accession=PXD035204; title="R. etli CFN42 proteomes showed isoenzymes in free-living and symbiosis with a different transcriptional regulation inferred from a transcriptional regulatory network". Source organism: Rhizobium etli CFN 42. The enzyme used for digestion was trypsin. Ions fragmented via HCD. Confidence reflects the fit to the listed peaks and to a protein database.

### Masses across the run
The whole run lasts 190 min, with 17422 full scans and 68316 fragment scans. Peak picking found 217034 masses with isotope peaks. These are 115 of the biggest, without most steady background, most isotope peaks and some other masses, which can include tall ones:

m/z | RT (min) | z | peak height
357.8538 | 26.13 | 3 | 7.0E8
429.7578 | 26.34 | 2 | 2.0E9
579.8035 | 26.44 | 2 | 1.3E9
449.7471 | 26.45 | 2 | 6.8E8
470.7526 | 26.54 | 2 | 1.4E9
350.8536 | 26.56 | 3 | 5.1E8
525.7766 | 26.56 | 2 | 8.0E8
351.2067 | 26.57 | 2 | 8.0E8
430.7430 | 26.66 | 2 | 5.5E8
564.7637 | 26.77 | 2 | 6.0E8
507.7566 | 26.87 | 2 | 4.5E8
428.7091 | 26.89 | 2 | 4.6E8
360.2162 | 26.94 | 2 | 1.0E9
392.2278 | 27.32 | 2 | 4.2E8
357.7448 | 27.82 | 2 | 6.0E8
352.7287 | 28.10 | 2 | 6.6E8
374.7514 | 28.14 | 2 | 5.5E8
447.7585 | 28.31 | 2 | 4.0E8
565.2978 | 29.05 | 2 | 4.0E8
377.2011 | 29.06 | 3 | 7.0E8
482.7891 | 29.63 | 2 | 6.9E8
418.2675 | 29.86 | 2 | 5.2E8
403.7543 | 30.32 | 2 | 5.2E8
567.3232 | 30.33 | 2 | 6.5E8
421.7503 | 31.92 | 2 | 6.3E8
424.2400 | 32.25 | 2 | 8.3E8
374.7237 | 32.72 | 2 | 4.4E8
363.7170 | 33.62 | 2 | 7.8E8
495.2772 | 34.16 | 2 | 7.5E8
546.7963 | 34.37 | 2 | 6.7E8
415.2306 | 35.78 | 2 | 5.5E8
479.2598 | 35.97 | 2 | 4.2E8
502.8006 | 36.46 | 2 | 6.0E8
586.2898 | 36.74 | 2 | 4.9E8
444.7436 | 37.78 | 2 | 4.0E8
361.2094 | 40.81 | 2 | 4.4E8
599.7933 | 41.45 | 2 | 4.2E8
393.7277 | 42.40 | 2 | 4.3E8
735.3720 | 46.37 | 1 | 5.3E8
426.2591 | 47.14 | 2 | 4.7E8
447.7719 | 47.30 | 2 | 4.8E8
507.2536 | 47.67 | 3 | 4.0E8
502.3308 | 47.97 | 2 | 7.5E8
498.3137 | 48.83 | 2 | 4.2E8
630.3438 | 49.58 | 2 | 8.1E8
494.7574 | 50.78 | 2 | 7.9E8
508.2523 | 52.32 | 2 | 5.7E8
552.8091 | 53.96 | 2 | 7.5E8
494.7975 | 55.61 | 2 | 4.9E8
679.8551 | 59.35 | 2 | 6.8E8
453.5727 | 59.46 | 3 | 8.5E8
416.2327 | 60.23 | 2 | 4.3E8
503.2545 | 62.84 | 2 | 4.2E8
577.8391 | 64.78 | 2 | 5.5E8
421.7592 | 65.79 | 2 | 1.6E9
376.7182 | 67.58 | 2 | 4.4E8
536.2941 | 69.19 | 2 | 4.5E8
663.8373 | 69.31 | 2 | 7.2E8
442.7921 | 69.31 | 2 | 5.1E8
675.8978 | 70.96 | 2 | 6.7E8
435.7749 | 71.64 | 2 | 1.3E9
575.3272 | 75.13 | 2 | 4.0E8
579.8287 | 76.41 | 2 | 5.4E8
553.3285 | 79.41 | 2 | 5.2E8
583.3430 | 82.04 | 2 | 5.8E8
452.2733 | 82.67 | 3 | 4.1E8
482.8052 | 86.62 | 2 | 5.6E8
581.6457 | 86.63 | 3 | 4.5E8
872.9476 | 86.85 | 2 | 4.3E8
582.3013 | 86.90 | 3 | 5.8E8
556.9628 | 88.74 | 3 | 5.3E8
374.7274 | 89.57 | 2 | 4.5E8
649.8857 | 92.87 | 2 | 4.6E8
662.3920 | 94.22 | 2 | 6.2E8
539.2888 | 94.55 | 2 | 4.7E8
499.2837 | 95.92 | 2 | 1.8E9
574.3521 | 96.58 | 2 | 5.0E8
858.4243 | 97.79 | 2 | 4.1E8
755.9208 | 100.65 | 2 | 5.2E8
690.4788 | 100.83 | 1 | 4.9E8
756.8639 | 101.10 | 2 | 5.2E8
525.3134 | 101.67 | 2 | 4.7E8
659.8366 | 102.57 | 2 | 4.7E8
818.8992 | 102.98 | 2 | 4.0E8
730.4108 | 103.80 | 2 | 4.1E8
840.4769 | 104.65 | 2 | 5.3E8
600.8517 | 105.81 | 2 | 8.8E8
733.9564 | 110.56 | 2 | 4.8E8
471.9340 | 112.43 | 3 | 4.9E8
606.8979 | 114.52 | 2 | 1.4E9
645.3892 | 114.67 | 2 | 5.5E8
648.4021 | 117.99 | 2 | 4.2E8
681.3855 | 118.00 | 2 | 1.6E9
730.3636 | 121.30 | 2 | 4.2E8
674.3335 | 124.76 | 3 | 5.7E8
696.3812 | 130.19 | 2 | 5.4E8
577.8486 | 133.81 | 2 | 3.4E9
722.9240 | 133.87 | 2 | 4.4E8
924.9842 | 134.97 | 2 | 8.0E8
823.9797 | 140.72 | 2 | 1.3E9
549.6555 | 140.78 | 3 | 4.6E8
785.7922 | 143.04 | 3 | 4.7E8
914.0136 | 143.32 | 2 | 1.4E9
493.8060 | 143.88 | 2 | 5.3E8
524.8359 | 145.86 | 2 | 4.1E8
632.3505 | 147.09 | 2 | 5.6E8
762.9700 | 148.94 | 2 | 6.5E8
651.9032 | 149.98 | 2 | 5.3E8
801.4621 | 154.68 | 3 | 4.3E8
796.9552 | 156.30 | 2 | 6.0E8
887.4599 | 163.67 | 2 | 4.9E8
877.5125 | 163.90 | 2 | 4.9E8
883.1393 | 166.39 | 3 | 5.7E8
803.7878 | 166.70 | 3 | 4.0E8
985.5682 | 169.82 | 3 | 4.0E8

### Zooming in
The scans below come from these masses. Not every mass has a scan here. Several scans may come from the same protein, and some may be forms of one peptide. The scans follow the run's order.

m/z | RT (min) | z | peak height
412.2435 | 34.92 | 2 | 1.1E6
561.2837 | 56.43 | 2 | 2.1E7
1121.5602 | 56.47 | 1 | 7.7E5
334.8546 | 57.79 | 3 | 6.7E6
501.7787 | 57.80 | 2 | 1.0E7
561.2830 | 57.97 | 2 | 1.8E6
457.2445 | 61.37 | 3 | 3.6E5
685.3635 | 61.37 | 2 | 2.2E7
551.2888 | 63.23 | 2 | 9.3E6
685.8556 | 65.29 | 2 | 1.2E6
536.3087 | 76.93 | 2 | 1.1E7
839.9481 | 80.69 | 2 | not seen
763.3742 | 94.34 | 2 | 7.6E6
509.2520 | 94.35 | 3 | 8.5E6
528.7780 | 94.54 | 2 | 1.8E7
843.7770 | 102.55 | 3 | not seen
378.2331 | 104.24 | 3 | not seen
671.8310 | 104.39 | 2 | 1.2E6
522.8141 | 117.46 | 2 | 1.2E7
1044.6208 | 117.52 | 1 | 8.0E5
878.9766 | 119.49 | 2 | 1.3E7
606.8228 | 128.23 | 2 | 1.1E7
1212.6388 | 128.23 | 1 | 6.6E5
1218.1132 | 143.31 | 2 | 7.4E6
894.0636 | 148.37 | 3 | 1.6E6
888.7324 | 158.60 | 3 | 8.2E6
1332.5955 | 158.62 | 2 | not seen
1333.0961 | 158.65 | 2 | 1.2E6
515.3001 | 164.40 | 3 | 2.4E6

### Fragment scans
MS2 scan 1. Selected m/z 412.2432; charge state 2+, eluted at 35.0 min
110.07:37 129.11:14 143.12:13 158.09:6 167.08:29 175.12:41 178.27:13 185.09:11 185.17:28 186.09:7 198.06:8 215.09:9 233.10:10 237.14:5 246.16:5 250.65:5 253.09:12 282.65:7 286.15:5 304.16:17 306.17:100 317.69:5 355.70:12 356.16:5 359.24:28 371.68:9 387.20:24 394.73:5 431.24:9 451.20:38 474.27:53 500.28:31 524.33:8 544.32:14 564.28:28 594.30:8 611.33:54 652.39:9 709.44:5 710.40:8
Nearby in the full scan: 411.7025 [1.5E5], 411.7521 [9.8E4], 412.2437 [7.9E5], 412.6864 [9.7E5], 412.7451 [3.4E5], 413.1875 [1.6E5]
Rank 1: LVHDLAR (confident)
Annotation:
110.07 37 immonium H
129.11 14 ?
143.12 13 ?
158.09 6 y(1)-NH3
167.08 29 ?
175.12 41 y(1)
178.27 13 ?
185.09 11 ?
185.17 28 a(2)
186.09 7 ?
198.06 8 ?
215.09 9 ?
233.10 10 ?
237.14 5 int VH
246.16 5 y(2)
250.65 5 ?
253.09 12 int HD
282.65 7 ?
286.15 5 ?
304.16 17 ?
306.17 100 y(5) 2+
317.69 5 ?
355.70 12 y(6) 2+
356.16 5 ?
359.24 28 y(3)
371.68 9 ?
387.20 24 ?
394.73 5 ?
431.24 9 ?
451.20 38 ?
474.27 53 y(4)
500.28 31 ?
524.33 8 ?
544.32 14 ?
564.28 28 ?
594.30 8 y(5)-NH3
611.33 54 y(5)
652.39 9 ?
709.44 5 ?
710.40 8 y(6)

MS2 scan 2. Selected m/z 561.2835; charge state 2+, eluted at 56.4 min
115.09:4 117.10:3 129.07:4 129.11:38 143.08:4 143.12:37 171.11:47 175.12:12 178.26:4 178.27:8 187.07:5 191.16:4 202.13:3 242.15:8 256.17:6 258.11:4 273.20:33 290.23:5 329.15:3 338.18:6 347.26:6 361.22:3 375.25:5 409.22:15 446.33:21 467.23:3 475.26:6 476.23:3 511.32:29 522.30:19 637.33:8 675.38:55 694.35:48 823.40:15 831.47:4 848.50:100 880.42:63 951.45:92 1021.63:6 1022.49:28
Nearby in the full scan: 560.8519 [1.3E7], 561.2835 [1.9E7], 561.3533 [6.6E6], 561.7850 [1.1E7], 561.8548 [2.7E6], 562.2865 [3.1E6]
Rank 1: VAAGEGDIAYR (confident)
Annotation:
115.09 4 int AA-CO
117.10 3 ?
129.07 4 int AG
129.11 38 ?
143.08 4 int AA
143.12 37 a(2)
171.11 47 b(2)
175.12 12 y(1)
178.26 4 ?
178.27 8 ?
187.07 5 int GE
191.16 4 ?
202.13 3 ?
242.15 8 b(3)
256.17 6 ?
258.11 4 int AGE
273.20 33 ?
290.23 5 ?
329.15 3 int AAGE
338.18 6 y(2)
347.26 6 ?
361.22 3 ?
375.25 5 ?
409.22 15 y(3)
446.33 21 ?
467.23 3 b(6)-H2O
475.26 6 ?
476.23 3 y(9) 2+
511.32 29 ?
522.30 19 y(4)
637.33 8 y(5)
675.38 55 ?
694.35 48 y(6)
823.40 15 y(7)
831.47 4 ?
848.50 100 ?
880.42 63 y(8)
951.45 92 y(9)
1021.63 6 ?
1022.49 28 y(10)

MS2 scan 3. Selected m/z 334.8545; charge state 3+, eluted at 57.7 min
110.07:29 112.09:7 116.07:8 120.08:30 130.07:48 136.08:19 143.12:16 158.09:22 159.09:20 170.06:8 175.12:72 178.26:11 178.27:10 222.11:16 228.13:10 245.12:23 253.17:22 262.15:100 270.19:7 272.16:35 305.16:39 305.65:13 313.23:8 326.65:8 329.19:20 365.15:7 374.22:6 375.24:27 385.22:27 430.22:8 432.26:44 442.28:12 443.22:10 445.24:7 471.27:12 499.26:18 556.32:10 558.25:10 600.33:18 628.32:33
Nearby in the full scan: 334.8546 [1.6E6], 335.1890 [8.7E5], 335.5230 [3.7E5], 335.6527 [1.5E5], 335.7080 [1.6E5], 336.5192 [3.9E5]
Rank 1: LRDWGISR (confident)
Annotation:
110.07 29 ?
112.09 7 immonium R-NH3
116.07 8 ?
120.08 30 ?
130.07 48 ?
136.08 19 ?
143.12 16 ?
158.09 22 y(1)-NH3
159.09 20 immonium W
170.06 8 ?
175.12 72 y(1)
178.26 11 ?
178.27 10 ?
222.11 16 ?
228.13 10 ?
245.12 23 y(2)-NH3
253.17 22 b(2)-NH3
262.15 100 y(2)
270.19 7 b(2)
272.16 35 ?
305.16 39 ?
305.65 13 ?
313.23 8 ?
326.65 8 ?
329.19 20 ?
365.15 7 ?
374.22 6 ?
375.24 27 y(3)
385.22 27 b(3)
430.22 8 ?
432.26 44 y(4)
442.28 12 ?
443.22 10 ?
445.24 7 y(7) 2+
471.27 12 ?
499.26 18 ?
556.32 10 ?
558.25 10 ?
600.33 18 y(5)-H2O
628.32 33 b(5)

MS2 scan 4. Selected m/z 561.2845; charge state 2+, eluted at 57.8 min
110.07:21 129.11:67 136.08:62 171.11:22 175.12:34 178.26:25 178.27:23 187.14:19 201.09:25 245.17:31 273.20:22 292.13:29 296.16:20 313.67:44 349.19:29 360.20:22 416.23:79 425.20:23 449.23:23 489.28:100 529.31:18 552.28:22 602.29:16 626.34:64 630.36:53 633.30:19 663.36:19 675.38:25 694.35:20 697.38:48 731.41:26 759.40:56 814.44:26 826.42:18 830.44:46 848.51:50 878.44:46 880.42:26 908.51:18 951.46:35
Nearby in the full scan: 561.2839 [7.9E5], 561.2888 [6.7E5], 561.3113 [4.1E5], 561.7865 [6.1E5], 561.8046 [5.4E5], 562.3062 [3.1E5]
Rank 1: GAYAETIPSGR (fairly confident)
Annotation:
110.07 21 ?
129.11 67 ?
136.08 62 immonium Y
171.11 22 ?
175.12 34 y(1)
178.26 25 ?
178.27 23 ?
187.14 19 ?
201.09 25 ?
245.17 31 ?
273.20 22 ?
292.13 29 b(3)
296.16 20 ?
313.67 44 ?
349.19 29 ?
360.20 22 ?
416.23 79 y(4)
425.20 23 ?
449.23 23 ?
489.28 100 ?
529.31 18 y(5)
552.28 22 p-H2O 2+
602.29 16 ?
626.34 64 ?
630.36 53 y(6)
633.30 19 ?
663.36 19 ?
675.38 25 ?
694.35 20 ?
697.38 48 ?
731.41 26 ?
759.40 56 y(7)
814.44 26 ?
826.42 18 ?
830.44 46 y(8)
848.51 50 ?
878.44 46 ?
880.42 26 ?
908.51 18 ?
951.46 35 ?

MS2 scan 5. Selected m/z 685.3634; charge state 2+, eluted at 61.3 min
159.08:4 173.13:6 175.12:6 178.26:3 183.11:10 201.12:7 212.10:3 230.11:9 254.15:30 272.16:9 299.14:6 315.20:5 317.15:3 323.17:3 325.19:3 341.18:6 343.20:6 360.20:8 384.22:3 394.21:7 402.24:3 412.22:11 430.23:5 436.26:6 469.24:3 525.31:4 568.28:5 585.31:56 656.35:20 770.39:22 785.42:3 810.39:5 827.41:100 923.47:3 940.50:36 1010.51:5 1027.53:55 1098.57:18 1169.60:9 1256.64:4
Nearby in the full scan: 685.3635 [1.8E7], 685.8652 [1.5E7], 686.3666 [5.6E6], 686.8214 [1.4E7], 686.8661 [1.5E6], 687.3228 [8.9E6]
Rank 1: LSAASLGNAPQGQR (confident)
Annotation:
159.08 4 int SA
173.13 6 a(2)
175.12 6 y(1)
178.26 3 ?
183.11 10 b(2)-H2O
201.12 7 b(2)
212.10 3 int SAA-H2O
230.11 9 int SAA
254.15 30 b(3)-H2O
272.16 9 b(3)
299.14 6 ?
315.20 5 a(4)
317.15 3 int SAAS
323.17 3 ?
325.19 3 b(4)-H2O
341.18 6 ?
343.20 6 b(4)
360.20 8 y(3)
384.22 3 ?
394.21 7 ?
402.24 3 a(5)
412.22 11 b(5)-H2O
430.23 5 b(5)
436.26 6 ?
469.24 3 ?
525.31 4 b(6)-H2O
568.28 5 y(5)-NH3
585.31 56 y(5)
656.35 20 y(6)
770.39 22 y(7)
785.42 3 b(9)
810.39 5 y(8)-NH3
827.41 100 y(8)
923.47 3 y(9)-NH3
940.50 36 y(9)
1010.51 5 ?
1027.53 55 y(10)
1098.57 18 y(11)
1169.60 9 y(12)
1256.64 4 y(13)

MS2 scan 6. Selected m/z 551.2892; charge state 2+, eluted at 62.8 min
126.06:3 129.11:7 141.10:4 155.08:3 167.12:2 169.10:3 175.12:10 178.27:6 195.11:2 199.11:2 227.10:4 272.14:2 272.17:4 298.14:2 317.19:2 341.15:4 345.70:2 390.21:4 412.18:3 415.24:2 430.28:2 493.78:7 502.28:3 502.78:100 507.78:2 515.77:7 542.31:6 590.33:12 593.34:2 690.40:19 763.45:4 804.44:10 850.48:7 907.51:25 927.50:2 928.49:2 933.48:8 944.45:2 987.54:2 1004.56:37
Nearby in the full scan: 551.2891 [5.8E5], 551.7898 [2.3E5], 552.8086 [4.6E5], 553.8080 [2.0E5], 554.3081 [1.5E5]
Rank 1: APENPYLAAR (confident)
Annotation:
126.06 3 ?
129.11 7 ?
141.10 4 a(2)
155.08 3 ?
167.12 2 ?
169.10 3 b(2)
175.12 10 y(1)
178.27 6 ?
195.11 2 ?
199.11 2 ?
227.10 4 ?
272.14 2 ?
272.17 4 ?
298.14 2 b(3)
317.19 2 y(3)
341.15 4 int PEN
345.70 2 y(6) 2+
390.21 4 ?
412.18 3 b(4)
415.24 2 ?
430.28 2 y(4)
493.78 7 ?
502.28 3 ?
502.78 100 ?
507.78 2 ?
515.77 7 y(9) 2+
542.31 6 ?
590.33 12 ?
593.34 2 y(5)
690.40 19 y(6)
763.45 4 ?
804.44 10 y(7)
850.48 7 ?
907.51 25 ?
927.50 2 ?
928.49 2 ?
933.48 8 y(8)
944.45 2 ?
987.54 2 ?
1004.56 37 ?

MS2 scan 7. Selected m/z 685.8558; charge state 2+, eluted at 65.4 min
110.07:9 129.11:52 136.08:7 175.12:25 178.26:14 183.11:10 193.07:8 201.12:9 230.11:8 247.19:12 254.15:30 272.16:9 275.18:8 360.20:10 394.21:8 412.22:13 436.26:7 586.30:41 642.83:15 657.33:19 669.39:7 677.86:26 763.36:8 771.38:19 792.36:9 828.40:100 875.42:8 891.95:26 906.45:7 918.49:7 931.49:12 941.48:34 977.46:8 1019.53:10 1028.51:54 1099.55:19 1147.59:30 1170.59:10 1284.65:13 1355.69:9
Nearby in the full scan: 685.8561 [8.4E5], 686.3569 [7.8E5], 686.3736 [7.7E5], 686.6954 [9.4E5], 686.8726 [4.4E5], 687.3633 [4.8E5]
Compared with scan 5, the neutral mass is about 0.98 Da heavier. Recurring here: scan 5's b(2), b(3), y(1) and y(3). Shifted by that mass: that scan's y(5) to 586.30, y(6) to 657.33, y(7) to 771.38, y(8) to 828.40, y(9) to 941.48.
Rank 1: LSAASLGNAPQ[Deamidated]GQR (fairly confident) or LSAASLGNAPQGQ[Deamidated]R (doubtful)
The fragments leave the site open.
Annotation under the best match:
110.07 9 ?
129.11 52 ?
136.08 7 ?
175.12 25 y(1)
178.26 14 ?
183.11 10 b(2)-H2O
193.07 8 ?
201.12 9 b(2)
230.11 8 int SAA
247.19 12 ?
254.15 30 b(3)-H2O
272.16 9 b(3)
275.18 8 ?
360.20 10 y(3)
394.21 8 ?
412.22 13 b(5)-H2O
436.26 7 ?
586.30 41 y(5)
642.83 15 ?
657.33 19 y(6)
669.39 7 ?
677.86 26 ?
763.36 8 ?
771.38 19 y(7)
792.36 9 ?
828.40 100 y(8)
875.42 8 ?
891.95 26 ?
906.45 7 ?
918.49 7 ?
931.49 12 ?
941.48 34 y(9)
977.46 8 ?
1019.53 10 ?
1028.51 54 y(10)
1099.55 19 y(11)
1147.59 30 ?
1170.59 10 y(12)
1284.65 13 ?
1355.69 9 ?

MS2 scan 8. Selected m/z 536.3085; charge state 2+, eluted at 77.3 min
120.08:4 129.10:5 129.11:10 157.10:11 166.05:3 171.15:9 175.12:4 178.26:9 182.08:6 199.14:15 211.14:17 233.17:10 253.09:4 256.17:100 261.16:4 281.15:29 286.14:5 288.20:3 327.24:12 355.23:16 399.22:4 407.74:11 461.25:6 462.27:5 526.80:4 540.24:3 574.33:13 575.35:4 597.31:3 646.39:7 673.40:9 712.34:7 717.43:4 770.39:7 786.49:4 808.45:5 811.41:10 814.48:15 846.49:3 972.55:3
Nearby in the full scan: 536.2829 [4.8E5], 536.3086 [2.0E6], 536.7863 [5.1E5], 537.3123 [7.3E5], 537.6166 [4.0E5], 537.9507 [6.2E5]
Rank 1: VGELVIAQSR (fairly confident)
Annotation:
120.08 4 ?
129.10 5 a(2)
129.11 10 ?
157.10 11 b(2)
166.05 3 ?
171.15 9 ?
175.12 4 y(1)
178.26 9 ?
182.08 6 ?
199.14 15 ?
211.14 17 ?
233.17 10 ?
253.09 4 ?
256.17 100 ?
261.16 4 ?
281.15 29 ?
286.14 5 b(3)
288.20 3 ?
327.24 12 ?
355.23 16 ?
399.22 4 b(4)
407.74 11 ?
461.25 6 y(4)
462.27 5 ?
526.80 4 ?
540.24 3 ?
574.33 13 y(5)
575.35 4 ?
597.31 3 ?
646.39 7 ?
673.40 9 y(6)
712.34 7 ?
717.43 4 ?
770.39 7 ?
786.49 4 y(7)
808.45 5 ?
811.41 10 ?
814.48 15 ?
846.49 3 ?
972.55 3 y(9)

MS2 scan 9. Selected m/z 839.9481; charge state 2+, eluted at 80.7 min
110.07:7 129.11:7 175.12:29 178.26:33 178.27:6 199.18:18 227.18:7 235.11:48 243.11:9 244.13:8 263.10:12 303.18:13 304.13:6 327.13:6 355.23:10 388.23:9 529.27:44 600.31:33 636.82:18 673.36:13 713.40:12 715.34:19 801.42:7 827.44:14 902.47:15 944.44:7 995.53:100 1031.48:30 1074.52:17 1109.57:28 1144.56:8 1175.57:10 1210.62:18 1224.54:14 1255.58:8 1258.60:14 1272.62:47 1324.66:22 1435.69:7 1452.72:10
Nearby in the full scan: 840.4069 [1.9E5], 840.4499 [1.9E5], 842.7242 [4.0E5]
Rank 1: LIQNTNPANIAPEQR (confident)
Annotation:
110.07 7 ?
129.11 7 ?
175.12 29 y(1)
178.26 33 ?
178.27 6 ?
199.18 18 a(2)
227.18 7 b(2)
235.11 48 ?
243.11 9 int QN
244.13 8 ?
263.10 12 ?
303.18 13 y(2)
304.13 6 ?
327.13 6 ?
355.23 10 b(3)
388.23 9 ?
529.27 44 y(4)
600.31 33 y(5)
636.82 18 ?
673.36 13 ?
713.40 12 y(6)
715.34 19 ?
801.42 7 ?
827.44 14 y(7)
902.47 15 ?
944.44 7 ?
995.53 100 y(9)
1031.48 30 ?
1074.52 17 ?
1109.57 28 y(10)
1144.56 8 ?
1175.57 10 ?
1210.62 18 y(11)
1224.54 14 ?
1255.58 8 ?
1258.60 14 ?
1272.62 47 ?
1324.66 22 y(12)
1435.69 7 y(13)-NH3
1452.72 10 y(13)

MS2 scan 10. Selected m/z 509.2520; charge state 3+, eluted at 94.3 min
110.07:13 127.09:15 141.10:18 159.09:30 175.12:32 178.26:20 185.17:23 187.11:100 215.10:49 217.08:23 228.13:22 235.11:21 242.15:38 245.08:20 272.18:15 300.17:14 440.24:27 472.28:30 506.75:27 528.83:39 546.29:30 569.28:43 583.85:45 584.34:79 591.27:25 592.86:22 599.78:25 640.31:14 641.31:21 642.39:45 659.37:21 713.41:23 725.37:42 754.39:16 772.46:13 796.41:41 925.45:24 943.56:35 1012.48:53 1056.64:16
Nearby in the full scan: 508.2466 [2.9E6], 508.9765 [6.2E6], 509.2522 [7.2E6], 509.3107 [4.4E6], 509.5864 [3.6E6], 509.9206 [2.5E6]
Rank 1: DVIWSEAGVEGAHR (confident)
Annotation:
110.07 13 immonium H
127.09 15 ?
141.10 18 ?
159.09 30 immonium W
175.12 32 y(1)
178.26 20 ?
185.17 23 ?
187.11 100 a(2)
215.10 49 b(2)
217.08 23 int SE
228.13 22 int AGV
235.11 21 ?
242.15 38 ?
245.08 20 ?
272.18 15 int IW-CO
300.17 14 int IW
440.24 27 y(4)
472.28 30 ?
506.75 27 y(10) 2+
528.83 39 ?
546.29 30 ?
569.28 43 y(5)
583.85 45 ?
584.34 79 ?
591.27 25 y(11)-NH3 2+
592.86 22 ?
599.78 25 y(11) 2+
640.31 14 ?
641.31 21 ?
642.39 45 ?
659.37 21 ?
713.41 23 ?
725.37 42 y(7)
754.39 16 ?
772.46 13 ?
796.41 41 y(8)
925.45 24 y(9)
943.56 35 ?
1012.48 53 y(10)
1056.64 16 ?

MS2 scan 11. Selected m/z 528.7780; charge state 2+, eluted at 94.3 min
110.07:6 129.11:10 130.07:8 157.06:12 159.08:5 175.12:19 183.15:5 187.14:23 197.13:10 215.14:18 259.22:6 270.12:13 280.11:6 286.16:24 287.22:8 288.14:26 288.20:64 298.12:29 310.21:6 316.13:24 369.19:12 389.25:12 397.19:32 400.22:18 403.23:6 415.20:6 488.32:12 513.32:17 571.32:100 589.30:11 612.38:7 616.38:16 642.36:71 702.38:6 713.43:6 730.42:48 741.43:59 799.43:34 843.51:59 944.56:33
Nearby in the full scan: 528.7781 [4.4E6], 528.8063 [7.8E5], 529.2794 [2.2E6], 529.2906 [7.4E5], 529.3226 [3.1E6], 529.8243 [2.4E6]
Rank 1: EWVAPADIR (confident)
Annotation:
110.07 6 ?
129.11 10 ?
130.07 8 ?
157.06 12 ?
159.08 5 ?
175.12 19 y(1)
183.15 5 ?
187.14 23 ?
197.13 10 ?
215.14 18 ?
259.22 6 ?
270.12 13 ?
280.11 6 ?
286.16 24 y(5) 2+
287.22 8 ?
288.14 26 a(2)
288.20 64 y(2)
298.12 29 b(2)-H2O
310.21 6 ?
316.13 24 b(2)
369.19 12 ?
389.25 12 ?
397.19 32 b(3)-H2O
400.22 18 ?
403.23 6 y(3)
415.20 6 b(3)
488.32 12 ?
513.32 17 ?
571.32 100 y(5)
589.30 11 ?
612.38 7 ?
616.38 16 ?
642.36 71 y(6)
702.38 6 ?
713.43 6 ?
730.42 48 ?
741.43 59 y(7)
799.43 34 ?
843.51 59 ?
944.56 33 ?

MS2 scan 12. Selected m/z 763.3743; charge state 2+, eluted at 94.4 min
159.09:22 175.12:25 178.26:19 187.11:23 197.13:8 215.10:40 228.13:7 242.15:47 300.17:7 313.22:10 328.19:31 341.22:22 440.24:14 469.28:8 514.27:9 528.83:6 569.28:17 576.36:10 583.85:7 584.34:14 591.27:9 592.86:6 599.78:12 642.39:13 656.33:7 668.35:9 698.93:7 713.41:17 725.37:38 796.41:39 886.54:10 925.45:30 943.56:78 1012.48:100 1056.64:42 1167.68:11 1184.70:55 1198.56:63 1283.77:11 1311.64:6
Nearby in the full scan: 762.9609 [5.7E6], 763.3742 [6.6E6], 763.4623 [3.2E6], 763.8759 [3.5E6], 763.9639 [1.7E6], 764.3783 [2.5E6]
The same neutral mass as scan 10, in a different charge state and at about the same time. The peaks in common include that scan's y(1), y(4), y(5), y(7), y(8), y(9), y(10) and y(11) 2+.
Rank 1: DVIWSEAGVEGAHR (confident)
Annotation:
159.09 22 immonium W
175.12 25 y(1)
178.26 19 ?
187.11 23 a(2)
197.13 8 ?
215.10 40 b(2)
228.13 7 int AGV
242.15 47 ?
300.17 7 int IW
313.22 10 ?
328.19 31 b(3)
341.22 22 ?
440.24 14 y(4)
469.28 8 ?
514.27 9 b(4)
528.83 6 ?
569.28 17 y(5)
576.36 10 ?
583.85 7 ?
584.34 14 ?
591.27 9 y(11)-NH3 2+
592.86 6 ?
599.78 12 y(11) 2+
642.39 13 ?
656.33 7 y(12) 2+
668.35 9 y(6)
698.93 7 ?
713.41 17 ?
725.37 38 y(7)
796.41 39 y(8)
886.54 10 ?
925.45 30 y(9)
943.56 78 ?
1012.48 100 y(10)
1056.64 42 ?
1167.68 11 ?
1184.70 55 ?
1198.56 63 y(11)
1283.77 11 ?
1311.64 6 y(12)

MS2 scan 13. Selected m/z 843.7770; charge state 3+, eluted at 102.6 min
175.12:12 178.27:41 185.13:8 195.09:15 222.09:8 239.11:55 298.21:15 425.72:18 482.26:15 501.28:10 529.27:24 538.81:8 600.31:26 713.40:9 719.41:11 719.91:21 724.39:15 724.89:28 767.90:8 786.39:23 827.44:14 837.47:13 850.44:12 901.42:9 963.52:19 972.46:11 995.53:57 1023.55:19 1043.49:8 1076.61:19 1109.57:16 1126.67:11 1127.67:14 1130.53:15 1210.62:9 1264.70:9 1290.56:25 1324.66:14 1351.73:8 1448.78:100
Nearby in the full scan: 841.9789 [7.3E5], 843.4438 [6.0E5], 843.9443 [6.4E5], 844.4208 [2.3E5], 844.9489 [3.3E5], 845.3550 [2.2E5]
Rank 1: HRGPVTAMLIQNTNPANIAPEQR picked at isotope +1 (fairly confident)
Annotation:
175.12 12 y(1)
178.27 41 ?
185.13 8 ?
195.09 15 ?
222.09 8 ?
239.11 55 ?
298.21 15 ?
425.72 18 b(8) 2+
482.26 15 b(9) 2+
501.28 10 ?
529.27 24 y(4)
538.81 8 b(10) 2+
600.31 26 y(5)
713.40 9 y(6)
719.41 11 ?
719.91 21 ?
724.39 15 ?
724.89 28 ?
767.90 8 ?
786.39 23 ?
827.44 14 y(7)
837.47 13 ?
850.44 12 b(8)
901.42 9 ?
963.52 19 b(9)
972.46 11 ?
995.53 57 y(9)
1023.55 19 ?
1043.49 8 ?
1076.61 19 b(10)
1109.57 16 y(10)
1126.67 11 ?
1127.67 14 ?
1130.53 15 ?
1210.62 9 y(11)
1264.70 9 ?
1290.56 25 ?
1324.66 14 y(12)
1351.73 8 ?
1448.78 100 ?

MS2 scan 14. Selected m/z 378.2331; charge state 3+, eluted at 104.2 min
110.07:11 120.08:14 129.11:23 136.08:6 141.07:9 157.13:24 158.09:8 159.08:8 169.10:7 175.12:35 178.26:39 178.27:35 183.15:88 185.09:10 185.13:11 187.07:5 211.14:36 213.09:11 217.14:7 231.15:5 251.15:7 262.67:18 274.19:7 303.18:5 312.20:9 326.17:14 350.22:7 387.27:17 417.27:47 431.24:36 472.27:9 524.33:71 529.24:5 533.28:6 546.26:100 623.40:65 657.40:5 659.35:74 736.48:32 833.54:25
Rank 1: LADPLVHLVR (confident)
Annotation:
110.07 11 immonium H
120.08 14 ?
129.11 23 ?
136.08 6 ?
141.07 9 ?
157.13 24 a(2)
158.09 8 y(1)-NH3
159.08 8 ?
169.10 7 ?
175.12 35 y(1)
178.26 39 ?
178.27 35 ?
183.15 88 ?
185.09 10 ?
185.13 11 b(2)
187.07 5 ?
211.14 36 ?
213.09 11 ?
217.14 7 ?
231.15 5 ?
251.15 7 ?
262.67 18 y(4) 2+
274.19 7 y(2)
303.18 5 ?
312.20 9 y(5) 2+
326.17 14 int DPL
350.22 7 int LVH
387.27 17 y(3)
417.27 47 y(7) 2+
431.24 36 ?
472.27 9 ?
524.33 71 y(4)
529.24 5 ?
533.28 6 ?
546.26 100 ?
623.40 65 y(5)
657.40 5 ?
659.35 74 ?
736.48 32 y(6)
833.54 25 y(7)

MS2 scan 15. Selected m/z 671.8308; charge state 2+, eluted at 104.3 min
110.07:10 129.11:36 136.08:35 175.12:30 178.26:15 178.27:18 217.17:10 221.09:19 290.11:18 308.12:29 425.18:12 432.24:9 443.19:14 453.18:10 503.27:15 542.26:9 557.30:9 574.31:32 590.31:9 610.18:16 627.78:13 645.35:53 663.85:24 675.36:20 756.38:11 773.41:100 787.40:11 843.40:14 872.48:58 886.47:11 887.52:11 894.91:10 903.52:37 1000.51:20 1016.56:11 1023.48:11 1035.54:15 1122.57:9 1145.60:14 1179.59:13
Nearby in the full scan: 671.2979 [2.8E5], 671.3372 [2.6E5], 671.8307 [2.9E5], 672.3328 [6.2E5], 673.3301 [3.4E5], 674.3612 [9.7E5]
Rank 1: YGSYVQAAAAWR (confident)
Annotation:
110.07 10 ?
129.11 36 ?
136.08 35 immonium Y
175.12 30 y(1)
178.26 15 ?
178.27 18 ?
217.17 10 ?
221.09 19 b(2)
290.11 18 b(3)-H2O
308.12 29 b(3)
425.18 12 ?
432.24 9 y(3)
443.19 14 ?
453.18 10 b(4)-H2O
503.27 15 y(4)
542.26 9 ?
557.30 9 ?
574.31 32 y(5)
590.31 9 ?
610.18 16 ?
627.78 13 ?
645.35 53 y(6)
663.85 24 ?
675.36 20 ?
756.38 11 y(7)-NH3
773.41 100 y(7)
787.40 11 ?
843.40 14 ?
872.48 58 y(8)
886.47 11 ?
887.52 11 ?
894.91 10 ?
903.52 37 ?
1000.51 20 ?
1016.56 11 ?
1023.48 11 ?
1035.54 15 y(9)
1122.57 9 y(10)
1145.60 14 ?
1179.59 13 y(11)

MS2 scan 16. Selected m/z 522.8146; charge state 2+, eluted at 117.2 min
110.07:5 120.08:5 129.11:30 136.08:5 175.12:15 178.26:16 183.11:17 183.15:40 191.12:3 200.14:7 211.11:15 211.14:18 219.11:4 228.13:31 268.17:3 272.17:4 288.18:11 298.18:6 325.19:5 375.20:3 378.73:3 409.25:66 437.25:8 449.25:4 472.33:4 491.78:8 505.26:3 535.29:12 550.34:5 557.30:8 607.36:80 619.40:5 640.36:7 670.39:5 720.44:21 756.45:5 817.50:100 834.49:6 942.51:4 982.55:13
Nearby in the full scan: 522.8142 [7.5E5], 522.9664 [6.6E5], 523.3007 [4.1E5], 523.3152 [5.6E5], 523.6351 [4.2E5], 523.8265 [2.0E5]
Rank 1: LNPIGLYVR (confident)
Annotation:
110.07 5 ?
120.08 5 ?
129.11 30 ?
136.08 5 immonium Y
175.12 15 y(1)
178.26 16 ?
183.11 17 ?
183.15 40 int PI-CO
191.12 3 ?
200.14 7 a(2)
211.11 15 b(2)-NH3
211.14 18 int PI
219.11 4 ?
228.13 31 b(2)
268.17 3 int PIG
272.17 4 ?
288.18 11 ?
298.18 6 ?
325.19 5 b(3)
375.20 3 ?
378.73 3 ?
409.25 66 y(7) 2+
437.25 8 y(3)
449.25 4 ?
472.33 4 ?
491.78 8 ?
505.26 3 ?
535.29 12 ?
550.34 5 y(4)
557.30 8 ?
607.36 80 y(5)
619.40 5 ?
640.36 7 ?
670.39 5 ?
720.44 21 y(6)
756.45 5 ?
817.50 100 y(7)
834.49 6 ?
942.51 4 ?
982.55 13 ?

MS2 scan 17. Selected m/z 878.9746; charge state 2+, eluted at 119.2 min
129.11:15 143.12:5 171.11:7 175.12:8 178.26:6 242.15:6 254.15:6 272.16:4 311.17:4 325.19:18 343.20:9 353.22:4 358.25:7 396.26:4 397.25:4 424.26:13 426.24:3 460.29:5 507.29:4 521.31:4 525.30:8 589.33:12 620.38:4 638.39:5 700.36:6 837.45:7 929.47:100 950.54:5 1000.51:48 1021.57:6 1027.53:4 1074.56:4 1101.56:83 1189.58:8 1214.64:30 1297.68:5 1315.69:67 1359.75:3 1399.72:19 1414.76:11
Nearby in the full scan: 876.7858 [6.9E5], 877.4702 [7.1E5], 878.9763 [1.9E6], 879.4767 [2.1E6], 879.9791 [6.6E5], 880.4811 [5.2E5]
Rank 1: GIATVTLTAPQDEATIR (confident)
Annotation:
129.11 15 ?
143.12 5 a(2)
171.11 7 b(2)
175.12 8 y(1)
178.26 6 ?
242.15 6 b(3)
254.15 6 int ATV-H2O
272.16 4 int ATV
311.17 4 ?
325.19 18 b(4)-H2O
343.20 9 b(4)
353.22 4 ?
358.25 7 ?
396.26 4 ?
397.25 4 ?
424.26 13 b(5)-H2O
426.24 3 ?
460.29 5 y(4)
507.29 4 ?
521.31 4 ?
525.30 8 b(6)-H2O
589.33 12 y(5)
620.38 4 ?
638.39 5 b(7)-H2O
700.36 6 ?
837.45 7 ?
929.47 100 y(8)
950.54 5 ?
1000.51 48 y(9)
1021.57 6 ?
1027.53 4 ?
1074.56 4 ?
1101.56 83 y(10)
1189.58 8 ?
1214.64 30 y(11)
1297.68 5 ?
1315.69 67 y(12)
1359.75 3 ?
1399.72 19 ?
1414.76 11 y(13)

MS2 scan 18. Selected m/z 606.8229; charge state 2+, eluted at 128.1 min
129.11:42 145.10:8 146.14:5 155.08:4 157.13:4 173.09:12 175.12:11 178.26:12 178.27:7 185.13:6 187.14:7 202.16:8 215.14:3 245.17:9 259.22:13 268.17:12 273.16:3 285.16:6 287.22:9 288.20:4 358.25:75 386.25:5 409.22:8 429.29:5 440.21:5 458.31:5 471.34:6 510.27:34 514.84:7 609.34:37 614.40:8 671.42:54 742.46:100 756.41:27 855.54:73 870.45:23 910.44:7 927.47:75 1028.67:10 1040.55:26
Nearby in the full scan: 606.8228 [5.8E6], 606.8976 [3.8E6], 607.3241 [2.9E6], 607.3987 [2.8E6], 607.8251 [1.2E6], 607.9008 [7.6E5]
Rank 1: ATLGNFVTSFR (confident)
Annotation:
129.11 42 ?
145.10 8 a(2)
146.14 5 ?
155.08 4 b(2)-H2O
157.13 4 ?
173.09 12 b(2)
175.12 11 y(1)
178.26 12 ?
178.27 7 ?
185.13 6 ?
187.14 7 ?
202.16 8 ?
215.14 3 ?
245.17 9 ?
259.22 13 ?
268.17 12 b(3)-H2O
273.16 3 ?
285.16 6 int LGN
287.22 9 ?
288.20 4 ?
358.25 75 ?
386.25 5 ?
409.22 8 y(3)
429.29 5 ?
440.21 5 b(5)-NH3
458.31 5 ?
471.34 6 ?
510.27 34 y(4)
514.84 7 ?
609.34 37 y(5)
614.40 8 ?
671.42 54 ?
742.46 100 ?
756.41 27 y(6)
855.54 73 ?
870.45 23 y(7)
910.44 7 y(8)-NH3
927.47 75 y(8)
1028.67 10 ?
1040.55 26 y(9)

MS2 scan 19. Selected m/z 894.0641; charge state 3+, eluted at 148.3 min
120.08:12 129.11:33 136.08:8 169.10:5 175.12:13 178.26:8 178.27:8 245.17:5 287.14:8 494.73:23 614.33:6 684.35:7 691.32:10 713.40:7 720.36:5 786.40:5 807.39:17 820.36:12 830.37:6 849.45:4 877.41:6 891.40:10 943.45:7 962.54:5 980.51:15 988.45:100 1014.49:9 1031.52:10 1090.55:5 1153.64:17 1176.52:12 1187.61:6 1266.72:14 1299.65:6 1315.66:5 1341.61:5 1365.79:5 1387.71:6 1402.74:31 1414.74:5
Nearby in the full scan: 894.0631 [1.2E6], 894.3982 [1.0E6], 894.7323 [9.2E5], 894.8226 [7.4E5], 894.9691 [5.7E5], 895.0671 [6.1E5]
Rank 1: GYNVLHPM[Oxidation]GWDAFGMPAENAAMER (tentative) or GYNVLHPMGWDAFGM[Oxidation]PAENAAMER (doubtful)
The fragments leave the site open.
Annotation under the best match:
120.08 12 immonium F
129.11 33 ?
136.08 8 immonium Y
169.10 5 int PA
175.12 13 y(1)
178.26 8 ?
178.27 8 ?
245.17 5 ?
287.14 8 y(2)-NH3
494.73 23 y(9) 2+
614.33 6 ?
684.35 7 b(6)
691.32 10 y(6)
713.40 7 ?
720.36 5 ?
786.40 5 ?
807.39 17 ?
820.36 12 y(7)
830.37 6 ?
849.45 4 ?
877.41 6 ?
891.40 10 y(8)
943.45 7 ?
962.54 5 ?
980.51 15 ?
988.45 100 y(9)
1014.49 9 ?
1031.52 10 ?
1090.55 5 ?
1153.64 17 ?
1176.52 12 y(11)
1187.61 6 ?
1266.72 14 ?
1299.65 6 ?
1315.66 5 ?
1341.61 5 ?
1365.79 5 ?
1387.71 6 ?
1402.74 31 ?
1414.74 5 ?

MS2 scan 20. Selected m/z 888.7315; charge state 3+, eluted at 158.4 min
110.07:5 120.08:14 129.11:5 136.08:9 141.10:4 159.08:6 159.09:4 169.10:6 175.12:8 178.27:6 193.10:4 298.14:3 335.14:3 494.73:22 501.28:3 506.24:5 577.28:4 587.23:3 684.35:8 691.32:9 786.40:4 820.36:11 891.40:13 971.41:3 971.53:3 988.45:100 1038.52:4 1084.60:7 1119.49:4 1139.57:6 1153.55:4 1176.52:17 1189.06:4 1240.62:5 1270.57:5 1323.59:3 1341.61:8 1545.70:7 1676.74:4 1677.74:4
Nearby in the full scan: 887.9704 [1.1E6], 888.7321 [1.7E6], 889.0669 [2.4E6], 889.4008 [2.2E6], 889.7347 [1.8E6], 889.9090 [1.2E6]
Rank 1: GYNVLHPMGWDAFGMPAENAAMER (confident)
Annotation:
110.07 5 immonium H
120.08 14 immonium F
129.11 5 ?
136.08 9 immonium Y
141.10 4 int PA-CO
159.08 6 ?
159.09 4 immonium W
169.10 6 int PA
175.12 8 y(1)
178.27 6 ?
193.10 4 a(2)
298.14 3 int PAE
335.14 3 b(3)
494.73 22 y(9) 2+
501.28 3 ?
506.24 5 y(4)
577.28 4 y(5)
587.23 3 int PMGWD
684.35 8 b(6)
691.32 9 y(6)
786.40 4 ?
820.36 11 y(7)
891.40 13 y(8)
971.41 3 ?
971.53 3 ?
988.45 100 y(9)
1038.52 4 ?
1084.60 7 ?
1119.49 4 y(10)
1139.57 6 ?
1153.55 4 ?
1176.52 17 y(11)
1189.06 4 ?
1240.62 5 ?
1270.57 5 b(11)
1323.59 3 y(12)
1341.61 8 b(12)
1545.70 7 b(14)
1676.74 4 b(15)
1677.74 4 b(15) isotope

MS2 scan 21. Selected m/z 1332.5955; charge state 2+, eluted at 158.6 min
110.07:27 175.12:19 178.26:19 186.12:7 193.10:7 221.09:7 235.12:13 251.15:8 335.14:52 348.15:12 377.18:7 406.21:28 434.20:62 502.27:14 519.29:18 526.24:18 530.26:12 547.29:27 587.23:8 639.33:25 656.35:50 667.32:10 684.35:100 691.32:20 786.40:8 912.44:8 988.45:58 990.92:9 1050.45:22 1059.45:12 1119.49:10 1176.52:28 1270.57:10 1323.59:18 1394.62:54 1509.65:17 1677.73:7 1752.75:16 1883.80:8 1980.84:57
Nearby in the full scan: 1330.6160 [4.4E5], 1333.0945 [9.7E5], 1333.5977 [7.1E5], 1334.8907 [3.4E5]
The same neutral mass as scan 20, in a different charge state and at about the same time. Shared peaks include scan 20's b(6), b(11), y(1), y(6), y(9), y(10), y(11) and y(12).
Rank 1: GYNVLHPMGWDAFGMPAENAAMER (confident)
Annotation:
110.07 27 immonium H
175.12 19 y(1)
178.26 19 ?
186.12 7 ?
193.10 7 a(2)
221.09 7 b(2)
235.12 13 int HP
251.15 8 int LH
335.14 52 b(3)
348.15 12 ?
377.18 7 int YNV
406.21 28 a(4)
434.20 62 b(4)
502.27 14 ?
519.29 18 a(5)
526.24 18 ?
530.26 12 b(5)-NH3
547.29 27 b(5)
587.23 8 int PMGWD
639.33 25 ?
656.35 50 a(6)
667.32 10 b(6)-NH3
684.35 100 b(6)
691.32 20 y(6)
786.40 8 ?
912.44 8 b(8)
988.45 58 y(9)
990.92 9 y(18) 2+
1050.45 22 y(19)-H2O 2+
1059.45 12 y(19) 2+
1119.49 10 y(10)
1176.52 28 y(11)
1270.57 10 b(11)
1323.59 18 y(12)
1394.62 54 y(13)
1509.65 17 y(14)
1677.73 7 y(15)-H2O
1752.75 16 y(16)
1883.80 8 y(17)
1980.84 57 y(18)

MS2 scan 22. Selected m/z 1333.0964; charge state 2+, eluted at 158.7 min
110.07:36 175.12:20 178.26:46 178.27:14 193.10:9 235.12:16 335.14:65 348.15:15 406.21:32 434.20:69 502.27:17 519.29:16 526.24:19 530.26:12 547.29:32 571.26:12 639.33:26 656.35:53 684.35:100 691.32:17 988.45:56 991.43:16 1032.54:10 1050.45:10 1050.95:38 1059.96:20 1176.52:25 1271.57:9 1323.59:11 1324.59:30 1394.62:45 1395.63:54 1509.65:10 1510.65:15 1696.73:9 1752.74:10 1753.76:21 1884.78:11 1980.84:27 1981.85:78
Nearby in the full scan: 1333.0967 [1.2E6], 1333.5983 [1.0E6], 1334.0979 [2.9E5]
Rank 1: GYNVLHPMGWDAFGMPAENAAMER picked at isotope +1 (confident)
Annotation:
110.07 36 immonium H
175.12 20 y(1)
178.26 46 ?
178.27 14 ?
193.10 9 a(2)
235.12 16 int HP
335.14 65 b(3)
348.15 15 ?
406.21 32 a(4)
434.20 69 b(4)
502.27 17 ?
519.29 16 a(5)
526.24 19 ?
530.26 12 b(5)-NH3
547.29 32 b(5)
571.26 12 ?
639.33 26 ?
656.35 53 a(6)
684.35 100 b(6)
691.32 17 y(6)
988.45 56 y(9)
991.43 16 ?
1032.54 10 ?
1050.45 10 y(19)-H2O 2+
1050.95 38 y(19)-NH3 2+
1059.96 20 ?
1176.52 25 y(11)
1271.57 9 ?
1323.59 11 y(12)
1324.59 30 b(12)-NH3
1394.62 45 y(13)
1395.63 54 y(13) isotope
1509.65 10 y(14)
1510.65 15 y(14) isotope
1696.73 9 ?
1752.74 10 y(16)
1753.76 21 y(16) isotope
1884.78 11 ?
1980.84 27 y(18)
1981.85 78 y(18) isotope

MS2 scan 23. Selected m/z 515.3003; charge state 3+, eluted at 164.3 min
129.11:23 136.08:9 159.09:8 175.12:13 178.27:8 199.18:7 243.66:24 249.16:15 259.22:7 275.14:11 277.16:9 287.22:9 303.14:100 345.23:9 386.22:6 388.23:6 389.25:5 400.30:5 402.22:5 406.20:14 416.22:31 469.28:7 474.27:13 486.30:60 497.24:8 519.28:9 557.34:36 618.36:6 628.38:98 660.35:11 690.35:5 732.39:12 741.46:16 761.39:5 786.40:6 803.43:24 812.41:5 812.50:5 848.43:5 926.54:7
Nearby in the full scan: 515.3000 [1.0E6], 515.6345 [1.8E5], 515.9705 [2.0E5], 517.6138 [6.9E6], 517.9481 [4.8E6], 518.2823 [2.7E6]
Rank 1: IYELVNALAAPLTR (confident)
Annotation:
129.11 23 ?
136.08 9 immonium Y
159.09 8 ?
175.12 13 y(1)
178.27 8 ?
199.18 7 ?
243.66 24 y(4) 2+
249.16 15 a(2)
259.22 7 ?
275.14 11 ?
277.16 9 b(2)
287.22 9 ?
303.14 100 ?
345.23 9 ?
386.22 6 ?
388.23 6 ?
389.25 5 y(3)
400.30 5 ?
402.22 5 ?
406.20 14 b(3)
416.22 31 ?
469.28 7 y(4)-NH3
474.27 13 ?
486.30 60 y(4)
497.24 8 ?
519.28 9 b(4)
557.34 36 y(5)
618.36 6 b(5)
628.38 98 y(6)
660.35 11 ?
690.35 5 ?
732.39 12 b(6)
741.46 16 y(7)
761.39 5 ?
786.40 6 b(7)-NH3
803.43 24 b(7)
812.41 5 ?
812.50 5 y(8)
848.43 5 ?
926.54 7 y(9)

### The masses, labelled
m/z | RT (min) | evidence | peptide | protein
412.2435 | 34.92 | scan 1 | LVHDLAR | Chemotaxis protein CheA (Q2K4F8)
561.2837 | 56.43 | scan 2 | VAAGEGDIAYR | leuS
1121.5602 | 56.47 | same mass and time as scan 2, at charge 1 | VAAGEGDIAYR | leuS
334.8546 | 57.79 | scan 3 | LRDWGISR | leuS
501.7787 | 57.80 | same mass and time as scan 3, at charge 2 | LRDWGISR | leuS
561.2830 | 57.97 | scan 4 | GAYAETIPSGR | -
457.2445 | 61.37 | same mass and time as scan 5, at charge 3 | LSAASLGNAPQGQR | leuS
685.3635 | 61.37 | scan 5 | LSAASLGNAPQGQR | leuS
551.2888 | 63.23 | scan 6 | APENPYLAAR | trbF
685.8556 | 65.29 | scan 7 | LSAASLGNAPQ[Deamidated]GQR (site uncertain) | leuS
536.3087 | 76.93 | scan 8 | VGELVIAQSR | Chemotaxis protein CheA (Q2K4F8)
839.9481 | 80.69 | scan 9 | LIQNTNPANIAPEQR | Probable anaerobic dehydrogenase protein (Q2KA49)
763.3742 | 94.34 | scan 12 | DVIWSEAGVEGAHR | leuS
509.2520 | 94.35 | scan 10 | DVIWSEAGVEGAHR | leuS
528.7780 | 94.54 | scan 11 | EWVAPADIR | leuS
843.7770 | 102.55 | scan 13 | HRGPVTAMLIQNTNPANIAPEQR picked at isotope +1 | Probable anaerobic dehydrogenase protein (Q2KA49)
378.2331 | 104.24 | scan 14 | LADPLVHLVR | Chemotaxis protein CheA (Q2K4F8)
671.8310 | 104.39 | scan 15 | YGSYVQAAAAWR | trbF
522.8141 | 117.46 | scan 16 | LNPIGLYVR | trbF
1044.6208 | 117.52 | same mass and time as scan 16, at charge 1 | LNPIGLYVR | trbF
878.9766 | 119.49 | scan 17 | GIATVTLTAPQDEATIR | trbF
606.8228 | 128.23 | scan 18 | ATLGNFVTSFR | trbF
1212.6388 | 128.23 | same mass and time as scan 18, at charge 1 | ATLGNFVTSFR | trbF
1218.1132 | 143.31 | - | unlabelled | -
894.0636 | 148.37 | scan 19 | GYNVLHPM[Oxidation]GWDAFGMPAENAAMER (site uncertain) | leuS
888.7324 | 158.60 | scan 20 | GYNVLHPMGWDAFGMPAENAAMER | leuS
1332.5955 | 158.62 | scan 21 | GYNVLHPMGWDAFGMPAENAAMER | leuS
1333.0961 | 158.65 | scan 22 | GYNVLHPMGWDAFGMPAENAAMER picked at isotope +1 | leuS
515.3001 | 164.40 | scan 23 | IYELVNALAAPLTR | leuS

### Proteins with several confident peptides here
- Scans 1, 8 and 14: 3 peptides of Chemotaxis protein CheA (RHE_CH03522, Q2K4F8). These scans cover residues 311-320, 369-375 and 400-409 of its 683 residues.
- Scans 2, 3, 5, 7, 10, 11, 12, 19, 20, 21, 22 and 23: 7 peptides of Leucine--tRNA ligase (leuS, Q2K2S7). These scans cover residues 71-94, 412-425, 431-438, 598-606, 668-681 and 740-764 of its 876 residues.
- Scans 6, 15, 16, 17 and 18: 5 peptides of Conjugal transfer protein F (trbF, Q2K2Q8). These scans cover residues 6-15, 22-33, 91-101 and 187-212 of its 220 residues.
- Scans 9 and 13: 2 peptides of Probable anaerobic dehydrogenase protein (RHE_CH01484, Q2KA49). These scans cover residues 388-410 of its 712 residues.